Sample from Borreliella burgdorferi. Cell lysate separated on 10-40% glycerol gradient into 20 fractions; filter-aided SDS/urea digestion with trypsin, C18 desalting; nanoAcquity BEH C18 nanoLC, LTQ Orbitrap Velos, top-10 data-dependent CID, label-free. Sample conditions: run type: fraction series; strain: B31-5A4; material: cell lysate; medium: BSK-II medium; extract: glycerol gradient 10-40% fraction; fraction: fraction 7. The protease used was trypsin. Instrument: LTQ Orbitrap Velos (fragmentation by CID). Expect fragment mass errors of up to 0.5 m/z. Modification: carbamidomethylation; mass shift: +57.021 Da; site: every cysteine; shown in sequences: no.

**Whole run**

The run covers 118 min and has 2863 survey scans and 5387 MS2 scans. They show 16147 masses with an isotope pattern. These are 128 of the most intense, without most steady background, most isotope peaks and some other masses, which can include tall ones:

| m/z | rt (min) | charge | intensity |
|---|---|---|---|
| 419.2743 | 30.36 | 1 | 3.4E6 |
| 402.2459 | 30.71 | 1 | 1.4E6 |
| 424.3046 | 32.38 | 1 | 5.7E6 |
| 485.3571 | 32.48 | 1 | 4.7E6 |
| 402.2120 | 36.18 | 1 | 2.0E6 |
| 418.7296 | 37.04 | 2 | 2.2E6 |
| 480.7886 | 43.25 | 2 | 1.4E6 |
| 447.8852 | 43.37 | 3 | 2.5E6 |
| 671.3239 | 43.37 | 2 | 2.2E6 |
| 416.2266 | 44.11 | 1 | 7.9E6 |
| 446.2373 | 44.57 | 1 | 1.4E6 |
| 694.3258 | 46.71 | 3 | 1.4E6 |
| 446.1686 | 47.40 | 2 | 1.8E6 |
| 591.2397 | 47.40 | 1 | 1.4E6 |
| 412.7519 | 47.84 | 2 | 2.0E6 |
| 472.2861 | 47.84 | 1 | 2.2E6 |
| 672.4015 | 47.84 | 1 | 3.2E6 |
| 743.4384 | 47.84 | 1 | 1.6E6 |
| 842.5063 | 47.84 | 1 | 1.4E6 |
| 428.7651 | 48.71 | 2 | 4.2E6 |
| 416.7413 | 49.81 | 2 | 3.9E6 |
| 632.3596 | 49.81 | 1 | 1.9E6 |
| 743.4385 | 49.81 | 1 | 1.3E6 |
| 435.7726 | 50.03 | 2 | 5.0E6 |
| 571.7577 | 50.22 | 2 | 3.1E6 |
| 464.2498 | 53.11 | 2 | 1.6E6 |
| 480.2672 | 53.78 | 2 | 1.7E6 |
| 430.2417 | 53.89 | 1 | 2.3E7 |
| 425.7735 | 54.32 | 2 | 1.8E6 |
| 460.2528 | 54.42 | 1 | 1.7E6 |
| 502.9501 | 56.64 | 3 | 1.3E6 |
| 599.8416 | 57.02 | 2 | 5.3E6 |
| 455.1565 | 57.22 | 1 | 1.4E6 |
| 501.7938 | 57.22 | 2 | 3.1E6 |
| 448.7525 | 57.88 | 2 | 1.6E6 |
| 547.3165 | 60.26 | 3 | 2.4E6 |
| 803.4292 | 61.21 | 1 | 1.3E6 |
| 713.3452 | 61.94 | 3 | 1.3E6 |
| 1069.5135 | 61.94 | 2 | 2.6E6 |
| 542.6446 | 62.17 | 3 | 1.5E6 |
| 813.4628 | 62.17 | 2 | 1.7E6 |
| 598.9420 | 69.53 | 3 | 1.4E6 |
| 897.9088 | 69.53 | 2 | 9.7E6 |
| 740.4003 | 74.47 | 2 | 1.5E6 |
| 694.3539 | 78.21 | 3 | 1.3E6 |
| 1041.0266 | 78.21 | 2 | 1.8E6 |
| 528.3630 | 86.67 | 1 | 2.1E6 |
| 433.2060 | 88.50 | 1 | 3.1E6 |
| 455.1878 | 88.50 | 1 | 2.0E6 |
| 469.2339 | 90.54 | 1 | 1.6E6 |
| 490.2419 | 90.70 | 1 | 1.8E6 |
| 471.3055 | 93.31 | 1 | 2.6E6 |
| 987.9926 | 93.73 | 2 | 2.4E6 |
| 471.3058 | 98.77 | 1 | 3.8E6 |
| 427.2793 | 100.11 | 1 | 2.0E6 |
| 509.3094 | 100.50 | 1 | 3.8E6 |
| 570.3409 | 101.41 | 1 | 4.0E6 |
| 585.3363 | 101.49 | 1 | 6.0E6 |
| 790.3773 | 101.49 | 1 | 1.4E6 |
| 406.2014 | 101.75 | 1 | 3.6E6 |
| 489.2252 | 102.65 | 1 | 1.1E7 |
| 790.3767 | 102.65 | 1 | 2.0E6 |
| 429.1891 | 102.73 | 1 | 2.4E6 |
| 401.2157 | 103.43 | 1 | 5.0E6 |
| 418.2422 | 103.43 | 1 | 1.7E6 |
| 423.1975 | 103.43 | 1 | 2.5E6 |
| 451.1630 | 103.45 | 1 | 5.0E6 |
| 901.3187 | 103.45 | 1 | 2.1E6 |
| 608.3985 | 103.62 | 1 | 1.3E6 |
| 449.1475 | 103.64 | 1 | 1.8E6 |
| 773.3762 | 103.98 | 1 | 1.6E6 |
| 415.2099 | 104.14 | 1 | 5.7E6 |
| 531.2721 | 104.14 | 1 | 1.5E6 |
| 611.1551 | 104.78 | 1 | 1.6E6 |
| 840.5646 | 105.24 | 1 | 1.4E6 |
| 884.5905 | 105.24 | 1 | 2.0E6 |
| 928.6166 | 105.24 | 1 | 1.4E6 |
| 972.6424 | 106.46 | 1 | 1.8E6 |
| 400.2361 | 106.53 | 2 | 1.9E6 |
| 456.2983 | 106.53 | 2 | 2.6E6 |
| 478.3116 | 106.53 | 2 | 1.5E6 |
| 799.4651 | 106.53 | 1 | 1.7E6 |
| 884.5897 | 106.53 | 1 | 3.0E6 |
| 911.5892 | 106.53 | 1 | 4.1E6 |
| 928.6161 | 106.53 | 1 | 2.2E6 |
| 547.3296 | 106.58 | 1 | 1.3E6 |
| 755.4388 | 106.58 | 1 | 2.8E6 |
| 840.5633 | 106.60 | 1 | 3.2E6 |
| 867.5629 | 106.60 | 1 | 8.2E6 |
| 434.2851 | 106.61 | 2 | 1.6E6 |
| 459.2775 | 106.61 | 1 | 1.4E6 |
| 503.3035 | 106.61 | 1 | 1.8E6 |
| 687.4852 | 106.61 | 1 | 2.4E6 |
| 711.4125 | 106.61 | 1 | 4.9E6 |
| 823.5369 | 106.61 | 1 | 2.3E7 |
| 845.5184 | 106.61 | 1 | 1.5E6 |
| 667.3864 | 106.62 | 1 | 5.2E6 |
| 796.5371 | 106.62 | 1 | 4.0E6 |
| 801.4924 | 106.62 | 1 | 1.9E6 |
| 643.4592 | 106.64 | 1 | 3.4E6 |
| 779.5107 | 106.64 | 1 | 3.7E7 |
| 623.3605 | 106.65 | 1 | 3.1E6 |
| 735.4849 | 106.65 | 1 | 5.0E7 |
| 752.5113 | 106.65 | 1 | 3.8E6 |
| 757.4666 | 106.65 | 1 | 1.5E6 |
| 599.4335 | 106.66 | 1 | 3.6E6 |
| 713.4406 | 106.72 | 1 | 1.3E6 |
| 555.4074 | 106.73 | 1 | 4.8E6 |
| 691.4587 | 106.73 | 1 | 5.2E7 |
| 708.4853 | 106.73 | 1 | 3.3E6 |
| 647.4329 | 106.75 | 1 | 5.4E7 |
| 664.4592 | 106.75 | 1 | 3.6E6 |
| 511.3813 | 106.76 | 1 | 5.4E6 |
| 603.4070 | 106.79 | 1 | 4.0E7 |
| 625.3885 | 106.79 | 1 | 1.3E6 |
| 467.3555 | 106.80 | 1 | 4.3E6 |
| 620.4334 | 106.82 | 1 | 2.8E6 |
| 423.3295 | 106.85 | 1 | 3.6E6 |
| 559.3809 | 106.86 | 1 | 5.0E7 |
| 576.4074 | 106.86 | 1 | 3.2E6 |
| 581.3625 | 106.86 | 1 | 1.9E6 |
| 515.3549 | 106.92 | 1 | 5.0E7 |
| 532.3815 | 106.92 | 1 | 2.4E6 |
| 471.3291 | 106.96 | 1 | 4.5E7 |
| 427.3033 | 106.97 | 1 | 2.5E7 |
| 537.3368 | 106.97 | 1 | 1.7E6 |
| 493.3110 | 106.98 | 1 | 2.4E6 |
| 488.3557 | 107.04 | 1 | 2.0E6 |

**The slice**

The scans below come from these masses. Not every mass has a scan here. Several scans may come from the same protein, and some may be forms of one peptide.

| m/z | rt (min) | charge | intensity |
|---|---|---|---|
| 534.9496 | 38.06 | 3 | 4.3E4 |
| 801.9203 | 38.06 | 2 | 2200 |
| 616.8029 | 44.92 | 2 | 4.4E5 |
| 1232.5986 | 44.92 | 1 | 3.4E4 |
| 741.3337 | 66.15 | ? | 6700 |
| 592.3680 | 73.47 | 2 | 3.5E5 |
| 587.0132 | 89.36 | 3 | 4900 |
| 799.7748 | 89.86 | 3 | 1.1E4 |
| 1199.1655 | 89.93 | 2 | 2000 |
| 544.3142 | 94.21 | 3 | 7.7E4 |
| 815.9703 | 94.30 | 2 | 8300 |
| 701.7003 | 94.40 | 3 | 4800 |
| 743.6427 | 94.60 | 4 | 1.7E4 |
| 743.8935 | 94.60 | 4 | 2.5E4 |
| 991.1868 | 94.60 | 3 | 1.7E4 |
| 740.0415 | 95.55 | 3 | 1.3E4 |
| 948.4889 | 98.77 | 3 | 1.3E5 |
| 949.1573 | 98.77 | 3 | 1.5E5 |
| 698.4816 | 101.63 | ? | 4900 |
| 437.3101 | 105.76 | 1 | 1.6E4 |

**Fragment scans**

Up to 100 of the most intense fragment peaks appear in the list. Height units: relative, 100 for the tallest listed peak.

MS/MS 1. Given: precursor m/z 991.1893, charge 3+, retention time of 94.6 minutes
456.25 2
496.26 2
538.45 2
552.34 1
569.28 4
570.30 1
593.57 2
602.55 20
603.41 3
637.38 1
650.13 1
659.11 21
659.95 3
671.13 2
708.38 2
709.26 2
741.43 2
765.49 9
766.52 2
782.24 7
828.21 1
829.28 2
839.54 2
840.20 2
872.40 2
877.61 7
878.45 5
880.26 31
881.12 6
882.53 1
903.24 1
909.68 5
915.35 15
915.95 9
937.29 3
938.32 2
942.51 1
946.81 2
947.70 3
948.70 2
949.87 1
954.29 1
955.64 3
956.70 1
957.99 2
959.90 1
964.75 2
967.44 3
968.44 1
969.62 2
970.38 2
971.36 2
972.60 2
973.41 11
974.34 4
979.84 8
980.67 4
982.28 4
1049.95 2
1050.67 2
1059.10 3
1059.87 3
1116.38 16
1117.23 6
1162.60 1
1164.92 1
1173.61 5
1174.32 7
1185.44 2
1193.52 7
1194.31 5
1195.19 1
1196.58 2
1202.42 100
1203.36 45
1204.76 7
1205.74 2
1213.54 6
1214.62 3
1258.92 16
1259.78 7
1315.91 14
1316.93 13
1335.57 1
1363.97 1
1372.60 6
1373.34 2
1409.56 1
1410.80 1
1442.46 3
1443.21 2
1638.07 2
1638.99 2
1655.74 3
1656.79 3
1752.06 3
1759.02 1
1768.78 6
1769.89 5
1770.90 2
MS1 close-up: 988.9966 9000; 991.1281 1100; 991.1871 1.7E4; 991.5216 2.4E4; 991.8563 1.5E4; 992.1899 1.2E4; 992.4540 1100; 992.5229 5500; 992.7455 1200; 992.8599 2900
Peak assignments: y6 765.49, y8(2+) 496.26, y10(2+) 602.55, y11(2+) 659.11, y12(2+) 708.38, y13(2+) 782.24, y15(2+) 880.26, y18(2+) 1059.10, y19(2+) 1116.38, y20(2+) 1173.61, y21(2+) 1202.42, y22(2+) 1258.92, y23(2+) 1315.91, y23(3+) 877.61, y24(3+) 915.35, b5 569.28, b11 1213.54, b15 1655.74, b16 1768.78, y8-H2O 973.41, b9-NH3 967.44, b5 iso1 570.30, y6 iso1 766.52, b9-NH3 iso1 968.44, y8-H2O iso1 974.34, b11 iso1 1214.62, b15 iso1 1656.79, b16 iso1 1769.89
Plausible peptides:
#1 VEINIGDNENDPVFVIPDILPHLDRK (99%)
Protein: Probable M18 family aminopeptidase 1 (apeA, P0C925)

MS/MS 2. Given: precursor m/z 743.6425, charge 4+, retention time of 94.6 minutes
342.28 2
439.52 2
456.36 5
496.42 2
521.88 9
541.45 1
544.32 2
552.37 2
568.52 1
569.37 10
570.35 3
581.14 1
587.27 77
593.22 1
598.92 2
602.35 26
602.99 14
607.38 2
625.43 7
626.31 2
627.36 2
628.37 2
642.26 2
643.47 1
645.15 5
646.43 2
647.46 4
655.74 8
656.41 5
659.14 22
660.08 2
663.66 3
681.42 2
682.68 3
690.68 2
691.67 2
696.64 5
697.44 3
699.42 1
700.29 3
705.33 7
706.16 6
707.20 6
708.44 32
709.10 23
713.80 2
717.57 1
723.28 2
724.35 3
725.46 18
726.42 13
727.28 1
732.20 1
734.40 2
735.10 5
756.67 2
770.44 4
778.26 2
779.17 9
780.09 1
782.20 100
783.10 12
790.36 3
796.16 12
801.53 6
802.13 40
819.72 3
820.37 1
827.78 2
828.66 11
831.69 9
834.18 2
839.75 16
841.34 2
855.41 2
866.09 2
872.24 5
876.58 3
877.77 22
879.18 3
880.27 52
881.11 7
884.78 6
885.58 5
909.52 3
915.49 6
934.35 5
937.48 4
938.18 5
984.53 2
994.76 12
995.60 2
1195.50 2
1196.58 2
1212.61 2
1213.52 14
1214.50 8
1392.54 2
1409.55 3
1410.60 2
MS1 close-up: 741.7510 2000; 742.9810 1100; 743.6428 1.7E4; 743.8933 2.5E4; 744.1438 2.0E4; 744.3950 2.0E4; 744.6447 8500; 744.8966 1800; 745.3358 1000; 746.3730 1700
Same neutral mass as scan 1, in a different charge state and at about the same time. Shared peaks include that scan's b11, y8(2+), y10(2+), y11(2+), y12(2+), y13(2+), y15(2+) and y23(3+).
Peak assignments: y8(2+) 496.42, y10(2+) 602.35, y11(2+) 659.14, y12(2+) 708.44, y13(2+) 782.20, y13(3+) 521.88, y14(2+) 831.69, y15(2+) 880.27, y15(3+) 587.27, y16(2+) 937.48, y17(2+) 994.76, y21(3+) 802.13, y22(3+) 839.75, y23(3+) 877.77, b3 342.28, b4 456.36, b5 569.37, b11 1213.52, b13 1409.55, b13(2+) 705.33, b14(2+) 779.17, b15(2+) 828.66, b7-H2O 723.28, b7-NH3 724.35, b5 iso1 570.35, b11 iso1 1214.50, b13 iso1 1410.60
Plausible peptides:
#1 VEINIGDNENDPVFVIPDILPHLDRK (99%)
Protein: Probable M18 family aminopeptidase 1 (apeA, P0C925)

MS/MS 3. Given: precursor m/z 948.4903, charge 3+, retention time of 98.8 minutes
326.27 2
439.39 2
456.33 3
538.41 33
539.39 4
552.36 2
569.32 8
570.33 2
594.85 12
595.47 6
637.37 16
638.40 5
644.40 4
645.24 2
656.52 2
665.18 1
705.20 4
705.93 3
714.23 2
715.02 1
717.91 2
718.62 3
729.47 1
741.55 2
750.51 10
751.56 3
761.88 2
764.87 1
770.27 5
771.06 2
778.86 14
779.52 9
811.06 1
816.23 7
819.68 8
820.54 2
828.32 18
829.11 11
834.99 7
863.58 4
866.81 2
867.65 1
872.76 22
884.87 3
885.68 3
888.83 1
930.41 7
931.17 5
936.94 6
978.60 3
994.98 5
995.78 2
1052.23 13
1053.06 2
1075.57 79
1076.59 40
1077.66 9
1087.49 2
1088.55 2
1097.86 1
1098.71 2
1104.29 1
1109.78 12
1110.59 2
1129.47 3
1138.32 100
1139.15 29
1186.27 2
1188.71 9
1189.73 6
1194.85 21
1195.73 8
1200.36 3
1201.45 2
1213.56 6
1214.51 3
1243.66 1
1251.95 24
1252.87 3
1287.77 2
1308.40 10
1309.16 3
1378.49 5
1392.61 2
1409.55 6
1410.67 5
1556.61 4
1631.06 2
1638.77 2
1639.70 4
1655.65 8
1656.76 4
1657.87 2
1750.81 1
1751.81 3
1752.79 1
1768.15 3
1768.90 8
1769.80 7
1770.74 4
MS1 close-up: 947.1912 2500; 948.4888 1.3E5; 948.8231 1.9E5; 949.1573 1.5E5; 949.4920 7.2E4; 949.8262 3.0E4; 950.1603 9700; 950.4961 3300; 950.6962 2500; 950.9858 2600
Against scan 2, the neutral mass is about 128.09 Da lighter. Recurring here: that scan's b4, b5, b11, b13, b14(2+) and b15(2+). Moved by the same mass, divided by the ion's charge: scan 2's y10(2+) to 538.41 (y9(2+) here), y11(2+) to 594.85 (y10(2+) here), y12(2+) to 644.40 (y11(2+) here), y15(2+) to 816.23 (y14(2+) here).
Peak assignments: y5 637.37, y6 750.51, y7 863.58, y8 978.60, y9 1075.57, y9(2+) 538.41, y10 1188.71, y10(2+) 594.85, y11 1287.77, y11(2+) 644.40, y14 1631.06, y14(2+) 816.23, y17(2+) 994.98, y18(2+) 1052.23, y19(2+) 1109.78, y20(2+) 1138.32, y21(2+) 1194.85, y22(2+) 1251.95, y23(2+) 1308.40, y23(3+) 872.76, b4 456.33, b5 569.32, b11 1213.56, b13 1409.55, b14 1556.61, b14(2+) 778.86, b15(2+) 828.32, b16 1768.90, b16(2+) 884.87, b15-NH3 1638.77, b5 iso1 570.33, y5 iso1 638.40, y6 iso1 751.56, y9 iso1 1076.59, y10 iso1 1189.73, b11 iso1 1214.51, b13 iso1 1410.67, b16 iso1 1769.80
Plausible peptides:
#1 VEINIGDNENDPVFVIPDILPHLDR (99%)
Protein: Probable M18 family aminopeptidase 1 (apeA, P0C925)

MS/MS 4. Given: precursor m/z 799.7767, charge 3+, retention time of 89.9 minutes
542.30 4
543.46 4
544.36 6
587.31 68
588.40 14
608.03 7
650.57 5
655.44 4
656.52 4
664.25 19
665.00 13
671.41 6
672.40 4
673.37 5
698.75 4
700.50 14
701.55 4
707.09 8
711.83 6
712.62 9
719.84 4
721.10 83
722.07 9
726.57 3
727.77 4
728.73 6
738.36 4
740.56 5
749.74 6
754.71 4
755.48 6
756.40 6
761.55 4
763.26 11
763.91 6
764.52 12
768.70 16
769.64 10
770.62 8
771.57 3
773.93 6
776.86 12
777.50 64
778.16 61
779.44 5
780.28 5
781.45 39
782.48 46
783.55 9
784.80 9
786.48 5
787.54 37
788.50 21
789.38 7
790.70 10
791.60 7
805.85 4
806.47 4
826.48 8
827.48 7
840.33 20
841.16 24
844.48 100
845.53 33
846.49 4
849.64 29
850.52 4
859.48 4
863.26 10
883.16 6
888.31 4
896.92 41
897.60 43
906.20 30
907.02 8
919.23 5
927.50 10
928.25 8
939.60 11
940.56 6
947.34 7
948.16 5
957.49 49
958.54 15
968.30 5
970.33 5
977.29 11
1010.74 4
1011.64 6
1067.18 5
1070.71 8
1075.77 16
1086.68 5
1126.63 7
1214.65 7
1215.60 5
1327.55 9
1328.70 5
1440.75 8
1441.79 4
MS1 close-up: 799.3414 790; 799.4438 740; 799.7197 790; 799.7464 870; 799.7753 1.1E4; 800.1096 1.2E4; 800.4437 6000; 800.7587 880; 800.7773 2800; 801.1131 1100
Peak assignments: y5 587.31, y6 700.50, y7 787.54, y8 844.48, y9 957.49, y10 1070.71, y16(2+) 863.26, y17(2+) 927.50, y18(2+) 977.29, b5 544.36, b6 673.37, b8 859.48, b11 1214.65, b12 1327.55, b12(2+) 664.25, b13 1440.75, b13(2+) 721.10, b14(2+) 777.50, b16(2+) 849.64, b17(2+) 906.20, b20(2+) 1075.77, y9-H2O 939.60, b14-H2O(2+) 768.70, b17-H2O(2+) 896.92, y5 iso1 588.40, y6 iso1 701.55, y7 iso1 788.50, y8 iso1 845.53, y9 iso1 958.54, b11 iso1 1215.60, b12 iso1 1328.70, b13 iso1 1441.79
Plausible peptides:
#1 SDEIVEGENLKILIGSLPIETK (99%)
Protein: Probable M18 family aminopeptidase 1 (apeA, P0C925)

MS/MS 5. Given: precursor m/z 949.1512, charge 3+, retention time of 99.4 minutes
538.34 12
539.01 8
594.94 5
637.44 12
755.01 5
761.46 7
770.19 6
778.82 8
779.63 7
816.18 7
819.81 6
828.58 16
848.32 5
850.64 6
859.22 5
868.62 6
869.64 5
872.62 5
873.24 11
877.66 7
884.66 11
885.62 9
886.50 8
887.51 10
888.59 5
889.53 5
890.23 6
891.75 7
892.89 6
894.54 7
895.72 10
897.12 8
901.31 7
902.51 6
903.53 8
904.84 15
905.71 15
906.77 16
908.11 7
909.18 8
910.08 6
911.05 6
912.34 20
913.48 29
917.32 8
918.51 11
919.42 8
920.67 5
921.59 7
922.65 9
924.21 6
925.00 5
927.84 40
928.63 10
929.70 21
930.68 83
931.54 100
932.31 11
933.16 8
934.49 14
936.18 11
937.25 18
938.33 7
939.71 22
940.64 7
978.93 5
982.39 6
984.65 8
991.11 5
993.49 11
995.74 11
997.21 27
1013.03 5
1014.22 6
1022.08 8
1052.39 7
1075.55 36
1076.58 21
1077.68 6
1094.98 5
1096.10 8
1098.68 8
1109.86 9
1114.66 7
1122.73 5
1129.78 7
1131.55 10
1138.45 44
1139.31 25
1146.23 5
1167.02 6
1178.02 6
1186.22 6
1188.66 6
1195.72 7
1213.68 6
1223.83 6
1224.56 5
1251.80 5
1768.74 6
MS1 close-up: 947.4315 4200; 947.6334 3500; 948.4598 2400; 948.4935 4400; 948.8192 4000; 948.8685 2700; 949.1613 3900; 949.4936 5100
Peak assignments: y5 637.44, y9 1075.55, y10 1188.66, y14(2+) 816.18, y16(2+) 930.68, y19(2+) 1109.86, y20(2+) 1138.45, y22(2+) 1251.80, b9 984.65, b10 1098.68, b11 1213.68, b14(2+) 778.82, b15(2+) 828.58, b16 1768.74, b18(2+) 991.11, y9(2+) or y14-H2O(3+) 538.34, y9 iso1 1076.58
Plausible peptides:
#1 VEINIGDNENDPVFVIPDILPHLDR with an M+2 precursor (45%)
#2 VEINIGDNEN(deam)DPVFVIPDILPHLDR with an M+1 precursor (35%)
#3 VEINIGDN(deam)ENDPVFVIPDILPHLDR with an M+1 precursor (10%)
The 1 Da shift has two readings: isotope or deamidation.
Protein: Probable M18 family aminopeptidase 1 (apeA, P0C925)

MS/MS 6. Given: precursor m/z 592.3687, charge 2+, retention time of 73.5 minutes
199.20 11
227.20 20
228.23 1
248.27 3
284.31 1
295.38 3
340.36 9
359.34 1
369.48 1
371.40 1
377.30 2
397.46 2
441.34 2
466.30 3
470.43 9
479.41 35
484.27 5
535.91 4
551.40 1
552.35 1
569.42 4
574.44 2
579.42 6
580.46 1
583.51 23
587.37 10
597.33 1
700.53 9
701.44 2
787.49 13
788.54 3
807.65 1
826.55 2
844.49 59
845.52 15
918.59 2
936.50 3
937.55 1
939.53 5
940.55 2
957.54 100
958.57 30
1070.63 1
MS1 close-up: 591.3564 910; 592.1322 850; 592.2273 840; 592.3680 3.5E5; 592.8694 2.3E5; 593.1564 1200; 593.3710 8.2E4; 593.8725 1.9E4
Relative to scan 4, this peptide measures about 1213.59 Da lighter. The peaks in common include scan 4's y5, y6, y7, y8 and y9. Moved by the same mass: scan 4's b13 to 227.20 (b2 here).
Peak assignments: y2 248.27, y5 587.37, y6 700.53, y7 787.49, y8 844.49, y9 957.54, y9(2+) 479.41, y10(2+) 535.91, b2 227.20, b3 340.36, b4 397.46, b5 484.27, b9 936.50, y9-H2O 939.53, y9-H2O(2+) 470.43, b5-H2O 466.30, b6-H2O 579.42, a2 199.20, precursor-H2O(2+) 583.51, b6-H2O iso1 580.46, y6 iso1 701.44, y7 iso1 788.54, y8 iso1 845.52, b9 iso1 937.55, y9 iso1 958.57
Plausible peptides:
#1 ILIGSLPIETK (99%)
Protein: Probable M18 family aminopeptidase 1 (apeA, P0C925)

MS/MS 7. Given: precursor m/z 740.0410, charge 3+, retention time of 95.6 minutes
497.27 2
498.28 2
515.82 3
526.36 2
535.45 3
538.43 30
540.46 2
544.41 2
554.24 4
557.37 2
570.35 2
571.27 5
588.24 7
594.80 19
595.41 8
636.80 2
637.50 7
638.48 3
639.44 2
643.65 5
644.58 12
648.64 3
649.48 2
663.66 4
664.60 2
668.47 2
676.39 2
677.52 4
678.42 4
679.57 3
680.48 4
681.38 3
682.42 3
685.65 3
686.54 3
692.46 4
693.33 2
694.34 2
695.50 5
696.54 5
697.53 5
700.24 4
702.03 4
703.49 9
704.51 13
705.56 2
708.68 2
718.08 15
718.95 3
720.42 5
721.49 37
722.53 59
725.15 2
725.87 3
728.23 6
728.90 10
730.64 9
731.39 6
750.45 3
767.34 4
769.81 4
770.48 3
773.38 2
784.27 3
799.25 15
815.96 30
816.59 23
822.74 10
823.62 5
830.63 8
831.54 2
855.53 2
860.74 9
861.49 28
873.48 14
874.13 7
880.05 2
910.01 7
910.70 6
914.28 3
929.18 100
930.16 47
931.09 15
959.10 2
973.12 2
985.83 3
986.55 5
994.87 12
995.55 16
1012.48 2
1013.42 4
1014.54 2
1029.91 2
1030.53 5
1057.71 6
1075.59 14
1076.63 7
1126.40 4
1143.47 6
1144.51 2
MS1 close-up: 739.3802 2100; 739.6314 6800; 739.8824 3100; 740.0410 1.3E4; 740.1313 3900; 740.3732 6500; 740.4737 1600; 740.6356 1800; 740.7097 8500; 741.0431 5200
Against scan 3, this peptide measures about 625.35 Da lighter. Shared peaks include that scan's y6, y9, y9(2+), y10(2+), y11(2+), y14(2+) and y17(2+). Shifted by that mass: scan 3's b11 to 588.24 (b5 here), b13 to 784.27 (b7 here), b16 to 1143.47 (b10 here).
Peak assignments: y6 750.45, y9 1075.59, y9(2+) 538.43, y10(2+) 594.80, y11(2+) 644.58, y12(2+) 718.08, y14(2+) 815.96, y15(2+) 873.48, y17(2+) 994.87, b5 588.24, b7 784.27, b9 1030.53, b10 1143.47, y9 iso1 1076.63, b10 iso1 1144.51
Plausible peptides:
#1 DNENDPVFVIPDILPHLDR (99%)
Protein: Probable M18 family aminopeptidase 1 (apeA, P0C925)

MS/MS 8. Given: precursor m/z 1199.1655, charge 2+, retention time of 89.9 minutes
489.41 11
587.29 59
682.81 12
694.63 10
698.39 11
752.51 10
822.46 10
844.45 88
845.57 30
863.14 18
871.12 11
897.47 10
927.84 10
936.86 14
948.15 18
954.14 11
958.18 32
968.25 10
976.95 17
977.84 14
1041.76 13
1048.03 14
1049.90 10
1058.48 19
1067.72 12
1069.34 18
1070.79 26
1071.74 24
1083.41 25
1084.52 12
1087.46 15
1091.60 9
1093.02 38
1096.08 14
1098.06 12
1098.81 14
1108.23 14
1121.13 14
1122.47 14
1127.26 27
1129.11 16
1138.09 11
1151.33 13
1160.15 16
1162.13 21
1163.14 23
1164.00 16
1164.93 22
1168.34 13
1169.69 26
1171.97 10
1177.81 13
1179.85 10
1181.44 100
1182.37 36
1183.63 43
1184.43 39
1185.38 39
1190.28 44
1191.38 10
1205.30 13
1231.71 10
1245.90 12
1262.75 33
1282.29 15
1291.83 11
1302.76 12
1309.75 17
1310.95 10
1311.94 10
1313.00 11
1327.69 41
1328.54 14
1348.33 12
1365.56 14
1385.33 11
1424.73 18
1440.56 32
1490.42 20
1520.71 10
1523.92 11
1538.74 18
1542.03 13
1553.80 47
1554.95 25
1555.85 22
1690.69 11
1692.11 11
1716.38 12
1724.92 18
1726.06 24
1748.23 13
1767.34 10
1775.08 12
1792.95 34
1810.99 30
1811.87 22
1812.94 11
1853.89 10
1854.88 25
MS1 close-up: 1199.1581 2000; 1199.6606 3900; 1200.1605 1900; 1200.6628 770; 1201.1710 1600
The same neutral mass as scan 4, in a different charge state and at about the same time. The peaks in common include that scan's b12, y5, y8 and y16(2+).
Peak assignments: y5 587.29, y8 844.45, y11 1183.63, y13 1424.73, y16 1724.92, y16(2+) 863.14, y17 1853.89, y20(2+) 1098.06, b12 1327.69, b14 1553.80, b17 1810.99, b17-H2O 1792.95, a10 1058.48, precursor-H2O(2+) 1190.28, y8 iso1 845.57, y11 iso1 1184.43, b12 iso1 1328.54, b14 iso1 1554.95, y16 iso1 1726.06, b17 iso1 1811.87
Plausible peptides:
#1 SDEIVEGENLKILIGSLPIETK (90%)
Protein: Probable M18 family aminopeptidase 1 (apeA, P0C925)

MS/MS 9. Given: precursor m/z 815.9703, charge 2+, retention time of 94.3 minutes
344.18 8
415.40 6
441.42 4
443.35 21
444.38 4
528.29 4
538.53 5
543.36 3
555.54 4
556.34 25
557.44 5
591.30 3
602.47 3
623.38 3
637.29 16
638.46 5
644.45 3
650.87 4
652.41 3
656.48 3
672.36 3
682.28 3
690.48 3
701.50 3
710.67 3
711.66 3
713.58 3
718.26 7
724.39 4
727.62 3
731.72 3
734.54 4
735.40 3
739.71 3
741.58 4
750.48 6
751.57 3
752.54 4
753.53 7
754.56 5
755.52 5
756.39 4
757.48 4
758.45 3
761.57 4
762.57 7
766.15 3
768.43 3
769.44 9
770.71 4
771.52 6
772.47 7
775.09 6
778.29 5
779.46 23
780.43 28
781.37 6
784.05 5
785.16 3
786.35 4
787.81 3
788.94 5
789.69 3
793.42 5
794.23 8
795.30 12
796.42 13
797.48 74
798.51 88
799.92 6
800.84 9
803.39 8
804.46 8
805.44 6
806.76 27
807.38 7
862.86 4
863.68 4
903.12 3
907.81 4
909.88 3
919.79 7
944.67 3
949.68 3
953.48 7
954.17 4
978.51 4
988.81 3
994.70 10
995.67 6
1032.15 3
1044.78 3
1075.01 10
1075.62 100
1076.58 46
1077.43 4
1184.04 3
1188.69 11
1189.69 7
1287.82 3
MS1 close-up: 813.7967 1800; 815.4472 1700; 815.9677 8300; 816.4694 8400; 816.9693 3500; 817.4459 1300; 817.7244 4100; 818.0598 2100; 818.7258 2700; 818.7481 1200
Compared with scan 7, the neutral mass is about 587.18 Da lighter. Shared peaks include that scan's y9. Moved by the same mass: that scan's b9 to 443.35 (b4 here), b10 to 556.34 (b5 here).
Peak assignments: y5 637.29, y8 978.51, y9 1075.62, y10 1188.69, y11 1287.82, b3 344.18, b4 443.35, b5 556.34, b7 768.43, b9 994.70, precursor-H2O(2+) 806.76, b4 iso1 444.38, b5 iso1 557.44, y5 iso1 638.46, b9 iso1 995.67, y9 iso1 1076.58, y10 iso1 1189.69
Plausible peptides:
#1 PVFVIPDILPHLDR (99%)
Protein: Probable M18 family aminopeptidase 1 (apeA, P0C925)

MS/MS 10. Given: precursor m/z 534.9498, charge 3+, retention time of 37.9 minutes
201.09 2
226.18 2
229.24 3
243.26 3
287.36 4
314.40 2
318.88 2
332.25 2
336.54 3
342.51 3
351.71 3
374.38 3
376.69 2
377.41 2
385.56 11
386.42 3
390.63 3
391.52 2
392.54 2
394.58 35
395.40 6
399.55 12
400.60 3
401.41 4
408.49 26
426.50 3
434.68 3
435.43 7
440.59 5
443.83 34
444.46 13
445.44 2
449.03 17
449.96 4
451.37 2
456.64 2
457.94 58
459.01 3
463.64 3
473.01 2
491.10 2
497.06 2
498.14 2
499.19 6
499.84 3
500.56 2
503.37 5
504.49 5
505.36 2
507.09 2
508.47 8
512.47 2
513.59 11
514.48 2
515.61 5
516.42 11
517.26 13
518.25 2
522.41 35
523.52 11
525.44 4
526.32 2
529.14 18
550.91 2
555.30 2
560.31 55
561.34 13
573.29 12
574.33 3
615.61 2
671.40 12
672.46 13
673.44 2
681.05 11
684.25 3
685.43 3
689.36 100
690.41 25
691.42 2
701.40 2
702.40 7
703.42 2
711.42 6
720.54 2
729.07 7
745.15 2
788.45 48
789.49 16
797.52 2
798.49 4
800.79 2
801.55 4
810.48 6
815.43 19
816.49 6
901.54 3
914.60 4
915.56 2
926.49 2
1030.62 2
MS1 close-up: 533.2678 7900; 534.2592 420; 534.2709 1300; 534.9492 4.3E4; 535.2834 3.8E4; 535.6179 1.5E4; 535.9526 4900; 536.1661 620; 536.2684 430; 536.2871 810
Peak assignments: y3 374.38, y4 503.37, y5 560.31, y6 689.36, y7 788.45, y7(2+) 394.58, y8 901.54, y8(2+) 451.37, y12(2+) 681.05, b6 702.40, b7 815.43, b7(2+) 408.49, b8 914.60, b8(2+) 457.94, b9(2+) 522.41, b10(2+) 550.91, y6-H2O 671.40, b5 or y10(2+) 573.29, precursor-H2O(3+) 529.14, y5 iso1 561.34, y6 iso1 690.41, b6 iso1 703.42, y7 iso1 789.49, b7 iso1 816.49, b8 iso1 915.56
Plausible peptides:
#1 NKKSDEIVEGENLK (99%)
Protein: Probable M18 family aminopeptidase 1 (apeA, P0C925)

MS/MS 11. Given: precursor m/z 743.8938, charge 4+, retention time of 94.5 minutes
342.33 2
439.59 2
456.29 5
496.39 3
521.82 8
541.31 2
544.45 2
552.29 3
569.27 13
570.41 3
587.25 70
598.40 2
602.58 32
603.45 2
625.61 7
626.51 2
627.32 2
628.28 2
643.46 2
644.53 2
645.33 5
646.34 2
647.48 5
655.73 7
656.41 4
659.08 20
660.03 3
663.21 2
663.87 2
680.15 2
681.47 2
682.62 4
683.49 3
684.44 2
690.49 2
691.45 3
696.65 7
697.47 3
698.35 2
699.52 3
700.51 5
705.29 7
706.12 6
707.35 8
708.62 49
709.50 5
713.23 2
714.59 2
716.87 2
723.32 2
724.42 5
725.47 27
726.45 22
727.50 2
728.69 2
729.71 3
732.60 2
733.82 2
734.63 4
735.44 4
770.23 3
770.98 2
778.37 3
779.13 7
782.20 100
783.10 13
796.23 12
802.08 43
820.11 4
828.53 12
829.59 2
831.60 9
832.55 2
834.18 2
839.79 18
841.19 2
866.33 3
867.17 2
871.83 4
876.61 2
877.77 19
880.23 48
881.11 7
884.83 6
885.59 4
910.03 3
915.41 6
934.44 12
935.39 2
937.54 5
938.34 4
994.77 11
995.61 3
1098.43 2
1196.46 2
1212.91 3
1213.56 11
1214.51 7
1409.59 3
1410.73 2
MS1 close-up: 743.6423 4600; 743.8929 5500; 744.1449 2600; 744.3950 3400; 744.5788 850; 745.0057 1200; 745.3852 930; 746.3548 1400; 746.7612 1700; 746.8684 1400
Peak assignments: y10(2+) 602.58, y11(2+) 659.08, y12(2+) 708.62, y13(2+) 782.20, y13(3+) 521.82, y14(2+) 831.60, y15(2+) 880.23, y15(3+) 587.25, y16(2+) 937.54, y17(2+) 994.77, y21(3+) 802.08, y22(3+) 839.79, y23(3+) 877.77, b3 342.33, b4 456.29, b5 569.27, b11 1213.56, b13 1409.59, b15(2+) 828.53, b5-NH3 552.29, b5 iso1 570.41, b11 iso1 1214.51, b13 iso1 1410.73
Plausible peptides:
#1 VEINIGDNENDPVFVIPDILPHLDRK with an M+1 precursor (98%)
Protein: Probable M18 family aminopeptidase 1 (apeA, P0C925)

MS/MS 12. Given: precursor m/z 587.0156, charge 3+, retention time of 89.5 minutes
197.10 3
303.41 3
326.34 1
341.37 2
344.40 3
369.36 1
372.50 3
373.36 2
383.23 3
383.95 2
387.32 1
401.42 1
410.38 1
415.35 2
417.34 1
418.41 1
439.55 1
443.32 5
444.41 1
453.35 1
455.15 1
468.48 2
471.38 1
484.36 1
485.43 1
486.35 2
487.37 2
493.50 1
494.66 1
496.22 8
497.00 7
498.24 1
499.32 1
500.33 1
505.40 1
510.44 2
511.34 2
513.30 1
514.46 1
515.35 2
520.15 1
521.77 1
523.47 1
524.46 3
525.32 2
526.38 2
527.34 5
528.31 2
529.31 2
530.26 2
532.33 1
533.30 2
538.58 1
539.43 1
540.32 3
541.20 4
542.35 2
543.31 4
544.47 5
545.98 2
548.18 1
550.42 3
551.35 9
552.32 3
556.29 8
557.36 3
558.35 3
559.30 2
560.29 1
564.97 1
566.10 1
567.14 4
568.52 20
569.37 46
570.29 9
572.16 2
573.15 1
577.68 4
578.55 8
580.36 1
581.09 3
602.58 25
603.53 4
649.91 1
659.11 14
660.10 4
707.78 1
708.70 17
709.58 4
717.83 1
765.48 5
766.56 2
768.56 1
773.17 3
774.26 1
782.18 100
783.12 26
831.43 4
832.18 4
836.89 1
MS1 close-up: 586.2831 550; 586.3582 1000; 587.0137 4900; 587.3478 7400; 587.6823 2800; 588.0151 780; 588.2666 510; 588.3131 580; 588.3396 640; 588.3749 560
Against scan 9, this peptide measures about 128.10 Da heavier. Recurring here: that scan's b3, b4 and b5. Shifted by that mass: that scan's y5 to 765.48 (y6 here).
Peak assignments: y6 765.48, y8(2+) 496.22, y10(2+) 602.58, y11(2+) 659.11, y12(2+) 708.70, y13(2+) 782.18, b2 197.10, b3 344.40, b4 443.32, b5 556.29, b4 iso1 444.41, b5 iso1 557.36, y6 iso1 766.56
Plausible peptides:
#1 PVFVIPDILPHLDRK (99%)
Protein: Probable M18 family aminopeptidase 1 (apeA, P0C925)

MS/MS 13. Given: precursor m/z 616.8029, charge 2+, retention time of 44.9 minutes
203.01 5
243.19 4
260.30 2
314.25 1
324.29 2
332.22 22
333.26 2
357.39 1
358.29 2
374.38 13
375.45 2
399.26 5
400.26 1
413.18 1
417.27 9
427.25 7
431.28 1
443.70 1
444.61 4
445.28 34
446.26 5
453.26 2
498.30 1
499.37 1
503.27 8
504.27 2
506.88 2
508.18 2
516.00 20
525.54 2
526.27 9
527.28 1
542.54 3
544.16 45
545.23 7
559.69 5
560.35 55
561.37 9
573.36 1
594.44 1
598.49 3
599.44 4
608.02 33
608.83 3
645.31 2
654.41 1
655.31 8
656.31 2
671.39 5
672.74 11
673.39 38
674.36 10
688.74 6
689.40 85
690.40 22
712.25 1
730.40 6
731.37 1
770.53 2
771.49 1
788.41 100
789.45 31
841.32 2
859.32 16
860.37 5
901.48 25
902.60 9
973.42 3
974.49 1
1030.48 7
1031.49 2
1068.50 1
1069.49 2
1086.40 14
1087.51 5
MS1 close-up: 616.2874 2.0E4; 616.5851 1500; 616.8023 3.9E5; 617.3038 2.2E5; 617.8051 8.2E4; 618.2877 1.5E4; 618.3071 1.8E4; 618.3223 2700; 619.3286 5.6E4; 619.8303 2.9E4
Against scan 10, this peptide measures about 370.24 Da lighter. The peaks in common include scan 10's y3, y4, y5, y6, y7 and y8. Moved by the same mass: that scan's b6 to 332.22 (b3 here), b7 to 445.28 (b4 here), b8 to 544.16 (b5 here).
Peak assignments: y3 374.38, y4 503.27, y5 560.35, y6 689.40, y7 788.41, y8 901.48, y9 1030.48, y9(2+) 516.00, b2 203.01, b3 332.22, b4 445.28, b5 544.16, b6 673.39, b7 730.40, b8 859.32, b9 973.42, b10 1086.40, y2-NH3 243.19, y6-H2O 671.39, b4-H2O 427.25, b5-H2O 526.27, b6-H2O 655.31, b8-H2O 841.32, a4 417.27, a6 645.31, precursor-H2O(2+) 608.02, y3 iso1 375.45, b4 iso1 446.26, y4 iso1 504.27, b5-H2O iso1 527.28, b5 iso1 545.23, y5 iso1 561.37, b6-H2O iso1 656.31, b6 iso1 674.36, y6 iso1 690.40, b7 iso1 731.37, y7 iso1 789.45, b8 iso1 860.37, y8 iso1 902.60, b9 iso1 974.49, y9 iso1 1031.49, b10 iso1 1087.51
Plausible peptides:
#1 SDEIVEGENLK (99%)
Protein: Probable M18 family aminopeptidase 1 (apeA, P0C925)

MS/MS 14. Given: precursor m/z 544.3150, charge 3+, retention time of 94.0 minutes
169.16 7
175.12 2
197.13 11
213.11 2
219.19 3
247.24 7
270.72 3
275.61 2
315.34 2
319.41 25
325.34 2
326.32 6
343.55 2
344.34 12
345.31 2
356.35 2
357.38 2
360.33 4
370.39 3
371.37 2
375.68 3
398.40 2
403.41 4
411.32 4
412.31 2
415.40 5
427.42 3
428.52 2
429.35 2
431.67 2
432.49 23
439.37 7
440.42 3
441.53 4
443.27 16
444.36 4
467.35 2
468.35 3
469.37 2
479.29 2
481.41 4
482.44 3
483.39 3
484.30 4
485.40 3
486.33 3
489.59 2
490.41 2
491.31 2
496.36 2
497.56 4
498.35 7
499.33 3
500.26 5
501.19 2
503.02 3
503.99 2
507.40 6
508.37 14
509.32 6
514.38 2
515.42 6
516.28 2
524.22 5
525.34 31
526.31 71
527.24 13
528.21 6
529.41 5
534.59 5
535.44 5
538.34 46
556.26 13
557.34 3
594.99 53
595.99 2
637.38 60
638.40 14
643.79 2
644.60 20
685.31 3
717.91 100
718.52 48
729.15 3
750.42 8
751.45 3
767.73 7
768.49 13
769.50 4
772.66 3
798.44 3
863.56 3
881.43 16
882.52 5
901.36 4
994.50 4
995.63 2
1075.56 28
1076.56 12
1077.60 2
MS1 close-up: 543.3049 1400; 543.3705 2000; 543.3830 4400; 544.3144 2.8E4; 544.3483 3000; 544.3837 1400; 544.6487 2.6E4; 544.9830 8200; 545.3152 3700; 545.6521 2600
Same neutral mass as scan 9, at another charge and at about the same time. Shared peaks include that scan's b3, b4, b5, b7, b9, y5 and y9.
Peak assignments: y1 175.12, y5 637.38, y5(2+) 319.41, y6 750.42, y7 863.56, y9 1075.56, y10(2+) 594.99, y11(2+) 644.60, y12(2+) 717.91, b2 197.13, b3 344.34, b4 443.27, b5 556.26, b7 768.49, b8 881.43, b9 994.50, a2 169.16, y7(2+) or b8-H2O(2+) 432.49, b4 iso1 444.36, b5 iso1 557.34, y5 iso1 638.40, y6 iso1 751.45, b7 iso1 769.50, b8 iso1 882.52, b9 iso1 995.63, y9 iso1 1076.56
Plausible peptides:
#1 PVFVIPDILPHLDR (99%)
Protein: Probable M18 family aminopeptidase 1 (apeA, P0C925)

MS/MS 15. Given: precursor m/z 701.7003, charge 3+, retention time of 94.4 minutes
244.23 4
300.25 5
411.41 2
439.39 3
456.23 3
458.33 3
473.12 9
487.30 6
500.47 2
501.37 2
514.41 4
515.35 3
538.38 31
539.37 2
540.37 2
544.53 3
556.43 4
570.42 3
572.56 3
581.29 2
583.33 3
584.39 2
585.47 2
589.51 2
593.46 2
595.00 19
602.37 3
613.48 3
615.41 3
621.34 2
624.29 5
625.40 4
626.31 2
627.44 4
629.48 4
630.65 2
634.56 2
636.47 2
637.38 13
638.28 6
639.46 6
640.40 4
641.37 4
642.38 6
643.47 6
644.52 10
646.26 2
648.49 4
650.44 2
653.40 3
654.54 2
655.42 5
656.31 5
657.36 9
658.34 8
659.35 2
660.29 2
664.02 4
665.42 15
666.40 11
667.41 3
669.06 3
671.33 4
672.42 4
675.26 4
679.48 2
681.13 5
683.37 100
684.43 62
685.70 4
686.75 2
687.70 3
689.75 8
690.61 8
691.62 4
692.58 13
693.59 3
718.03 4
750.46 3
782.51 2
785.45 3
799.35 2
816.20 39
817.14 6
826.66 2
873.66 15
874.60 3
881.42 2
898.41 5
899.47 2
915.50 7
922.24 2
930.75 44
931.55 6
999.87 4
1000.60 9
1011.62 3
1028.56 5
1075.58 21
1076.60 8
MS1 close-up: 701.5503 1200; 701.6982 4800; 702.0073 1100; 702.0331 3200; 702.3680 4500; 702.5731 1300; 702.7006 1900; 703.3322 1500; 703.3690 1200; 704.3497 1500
Compared with scan 7, the neutral mass is about 115.02 Da lighter. The peaks in common include scan 7's y6, y9, y9(2+), y10(2+), y11(2+), y14(2+) and y15(2+). Moved by the same mass: scan 7's b5 to 473.12 (b4 here), b9 to 915.50 (b8 here), b10 to 1028.56 (b9 here).
Peak assignments: y5 637.38, y6 750.46, y9 1075.58, y9(2+) 538.38, y10(2+) 595.00, y11(2+) 644.52, y14(2+) 816.20, y15(2+) 873.66, y16(2+) 930.75, b4 473.12, b8 915.50, b9 1028.56, b7-NH3 799.35, y5 iso1 638.28, y9 iso1 1076.60
Plausible peptides:
#1 NENDPVFVIPDILPHLDR (99%)
Protein: Probable M18 family aminopeptidase 1 (apeA, P0C925)

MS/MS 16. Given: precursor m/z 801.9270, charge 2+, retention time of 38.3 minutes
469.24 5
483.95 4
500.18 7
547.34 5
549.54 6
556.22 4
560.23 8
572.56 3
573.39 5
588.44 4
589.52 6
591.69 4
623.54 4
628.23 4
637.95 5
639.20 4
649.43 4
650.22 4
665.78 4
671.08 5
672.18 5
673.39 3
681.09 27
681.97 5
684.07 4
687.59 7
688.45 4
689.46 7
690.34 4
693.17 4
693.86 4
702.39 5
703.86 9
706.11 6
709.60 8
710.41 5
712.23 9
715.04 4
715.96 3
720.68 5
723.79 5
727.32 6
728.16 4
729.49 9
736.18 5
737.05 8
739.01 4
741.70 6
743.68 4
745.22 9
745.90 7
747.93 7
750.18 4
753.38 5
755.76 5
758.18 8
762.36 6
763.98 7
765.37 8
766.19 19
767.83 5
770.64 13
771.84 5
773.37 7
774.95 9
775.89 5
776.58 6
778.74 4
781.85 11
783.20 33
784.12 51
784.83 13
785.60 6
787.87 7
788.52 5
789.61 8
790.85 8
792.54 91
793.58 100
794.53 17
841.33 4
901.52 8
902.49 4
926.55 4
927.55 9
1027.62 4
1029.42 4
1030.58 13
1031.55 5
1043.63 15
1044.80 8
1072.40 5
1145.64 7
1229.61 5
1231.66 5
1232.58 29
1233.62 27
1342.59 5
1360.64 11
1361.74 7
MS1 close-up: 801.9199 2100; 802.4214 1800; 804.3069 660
The same neutral mass as scan 10, at another charge and at about the same time. Shared peaks include scan 10's b6, y5, y6, y8 and y12(2+).
Peak assignments: y5 560.23, y6 689.46, y8 901.52, y9 1030.58, y10 1145.64, y11 1232.58, y12 1360.64, y12(2+) 681.09, y13(2+) 745.22, b6 702.39, b9 1043.63, b11 1229.61, b5-NH3 556.22, precursor-H2O(2+) 792.54, y8 iso1 902.49, y9 iso1 1031.55, b9 iso1 1044.80, y11 iso1 1233.62, y12 iso1 1361.74
Plausible peptides:
#1 NKKSDEIVEGENLK (90%)
Protein: Probable M18 family aminopeptidase 1 (apeA, P0C925)

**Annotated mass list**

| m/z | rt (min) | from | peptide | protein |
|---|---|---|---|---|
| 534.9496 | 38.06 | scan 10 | NKKSDEIVEGENLK | apeA |
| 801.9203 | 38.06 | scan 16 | NKKSDEIVEGENLK | apeA |
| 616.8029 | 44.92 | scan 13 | SDEIVEGENLK | apeA |
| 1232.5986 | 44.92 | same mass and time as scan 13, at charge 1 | SDEIVEGENLK | apeA |
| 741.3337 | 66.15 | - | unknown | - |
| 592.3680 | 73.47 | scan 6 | ILIGSLPIETK | apeA |
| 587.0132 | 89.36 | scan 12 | PVFVIPDILPHLDRK | apeA |
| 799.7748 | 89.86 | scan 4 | SDEIVEGENLKILIGSLPIETK | apeA |
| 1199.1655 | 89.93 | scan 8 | SDEIVEGENLKILIGSLPIETK | apeA |
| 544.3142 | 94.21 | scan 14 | PVFVIPDILPHLDR | apeA |
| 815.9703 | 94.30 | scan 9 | PVFVIPDILPHLDR | apeA |
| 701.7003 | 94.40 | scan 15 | NENDPVFVIPDILPHLDR | apeA |
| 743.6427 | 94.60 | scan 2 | VEINIGDNENDPVFVIPDILPHLDRK | apeA |
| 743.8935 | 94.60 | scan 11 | VEINIGDNENDPVFVIPDILPHLDRK with an M+1 precursor | apeA |
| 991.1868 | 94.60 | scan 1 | VEINIGDNENDPVFVIPDILPHLDRK | apeA |
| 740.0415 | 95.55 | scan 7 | DNENDPVFVIPDILPHLDR | apeA |
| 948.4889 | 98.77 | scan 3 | VEINIGDNENDPVFVIPDILPHLDR | apeA |
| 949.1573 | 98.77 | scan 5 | VEINIGDNENDPVFVIPDILPHLDR with an M+2 precursor (uncertain) | apeA |
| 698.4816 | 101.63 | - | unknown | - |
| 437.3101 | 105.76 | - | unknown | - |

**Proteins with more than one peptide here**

- Scans 1, 2, 3, 4, 5, 6, 7, 8, 9, 10, 11, 12, 13, 14, 15 and 16: 10 peptides of Probable M18 family aminopeptidase 1 (apeA, P0C925). These scans cover residues 149-174 and 178-202 of its 458 residues.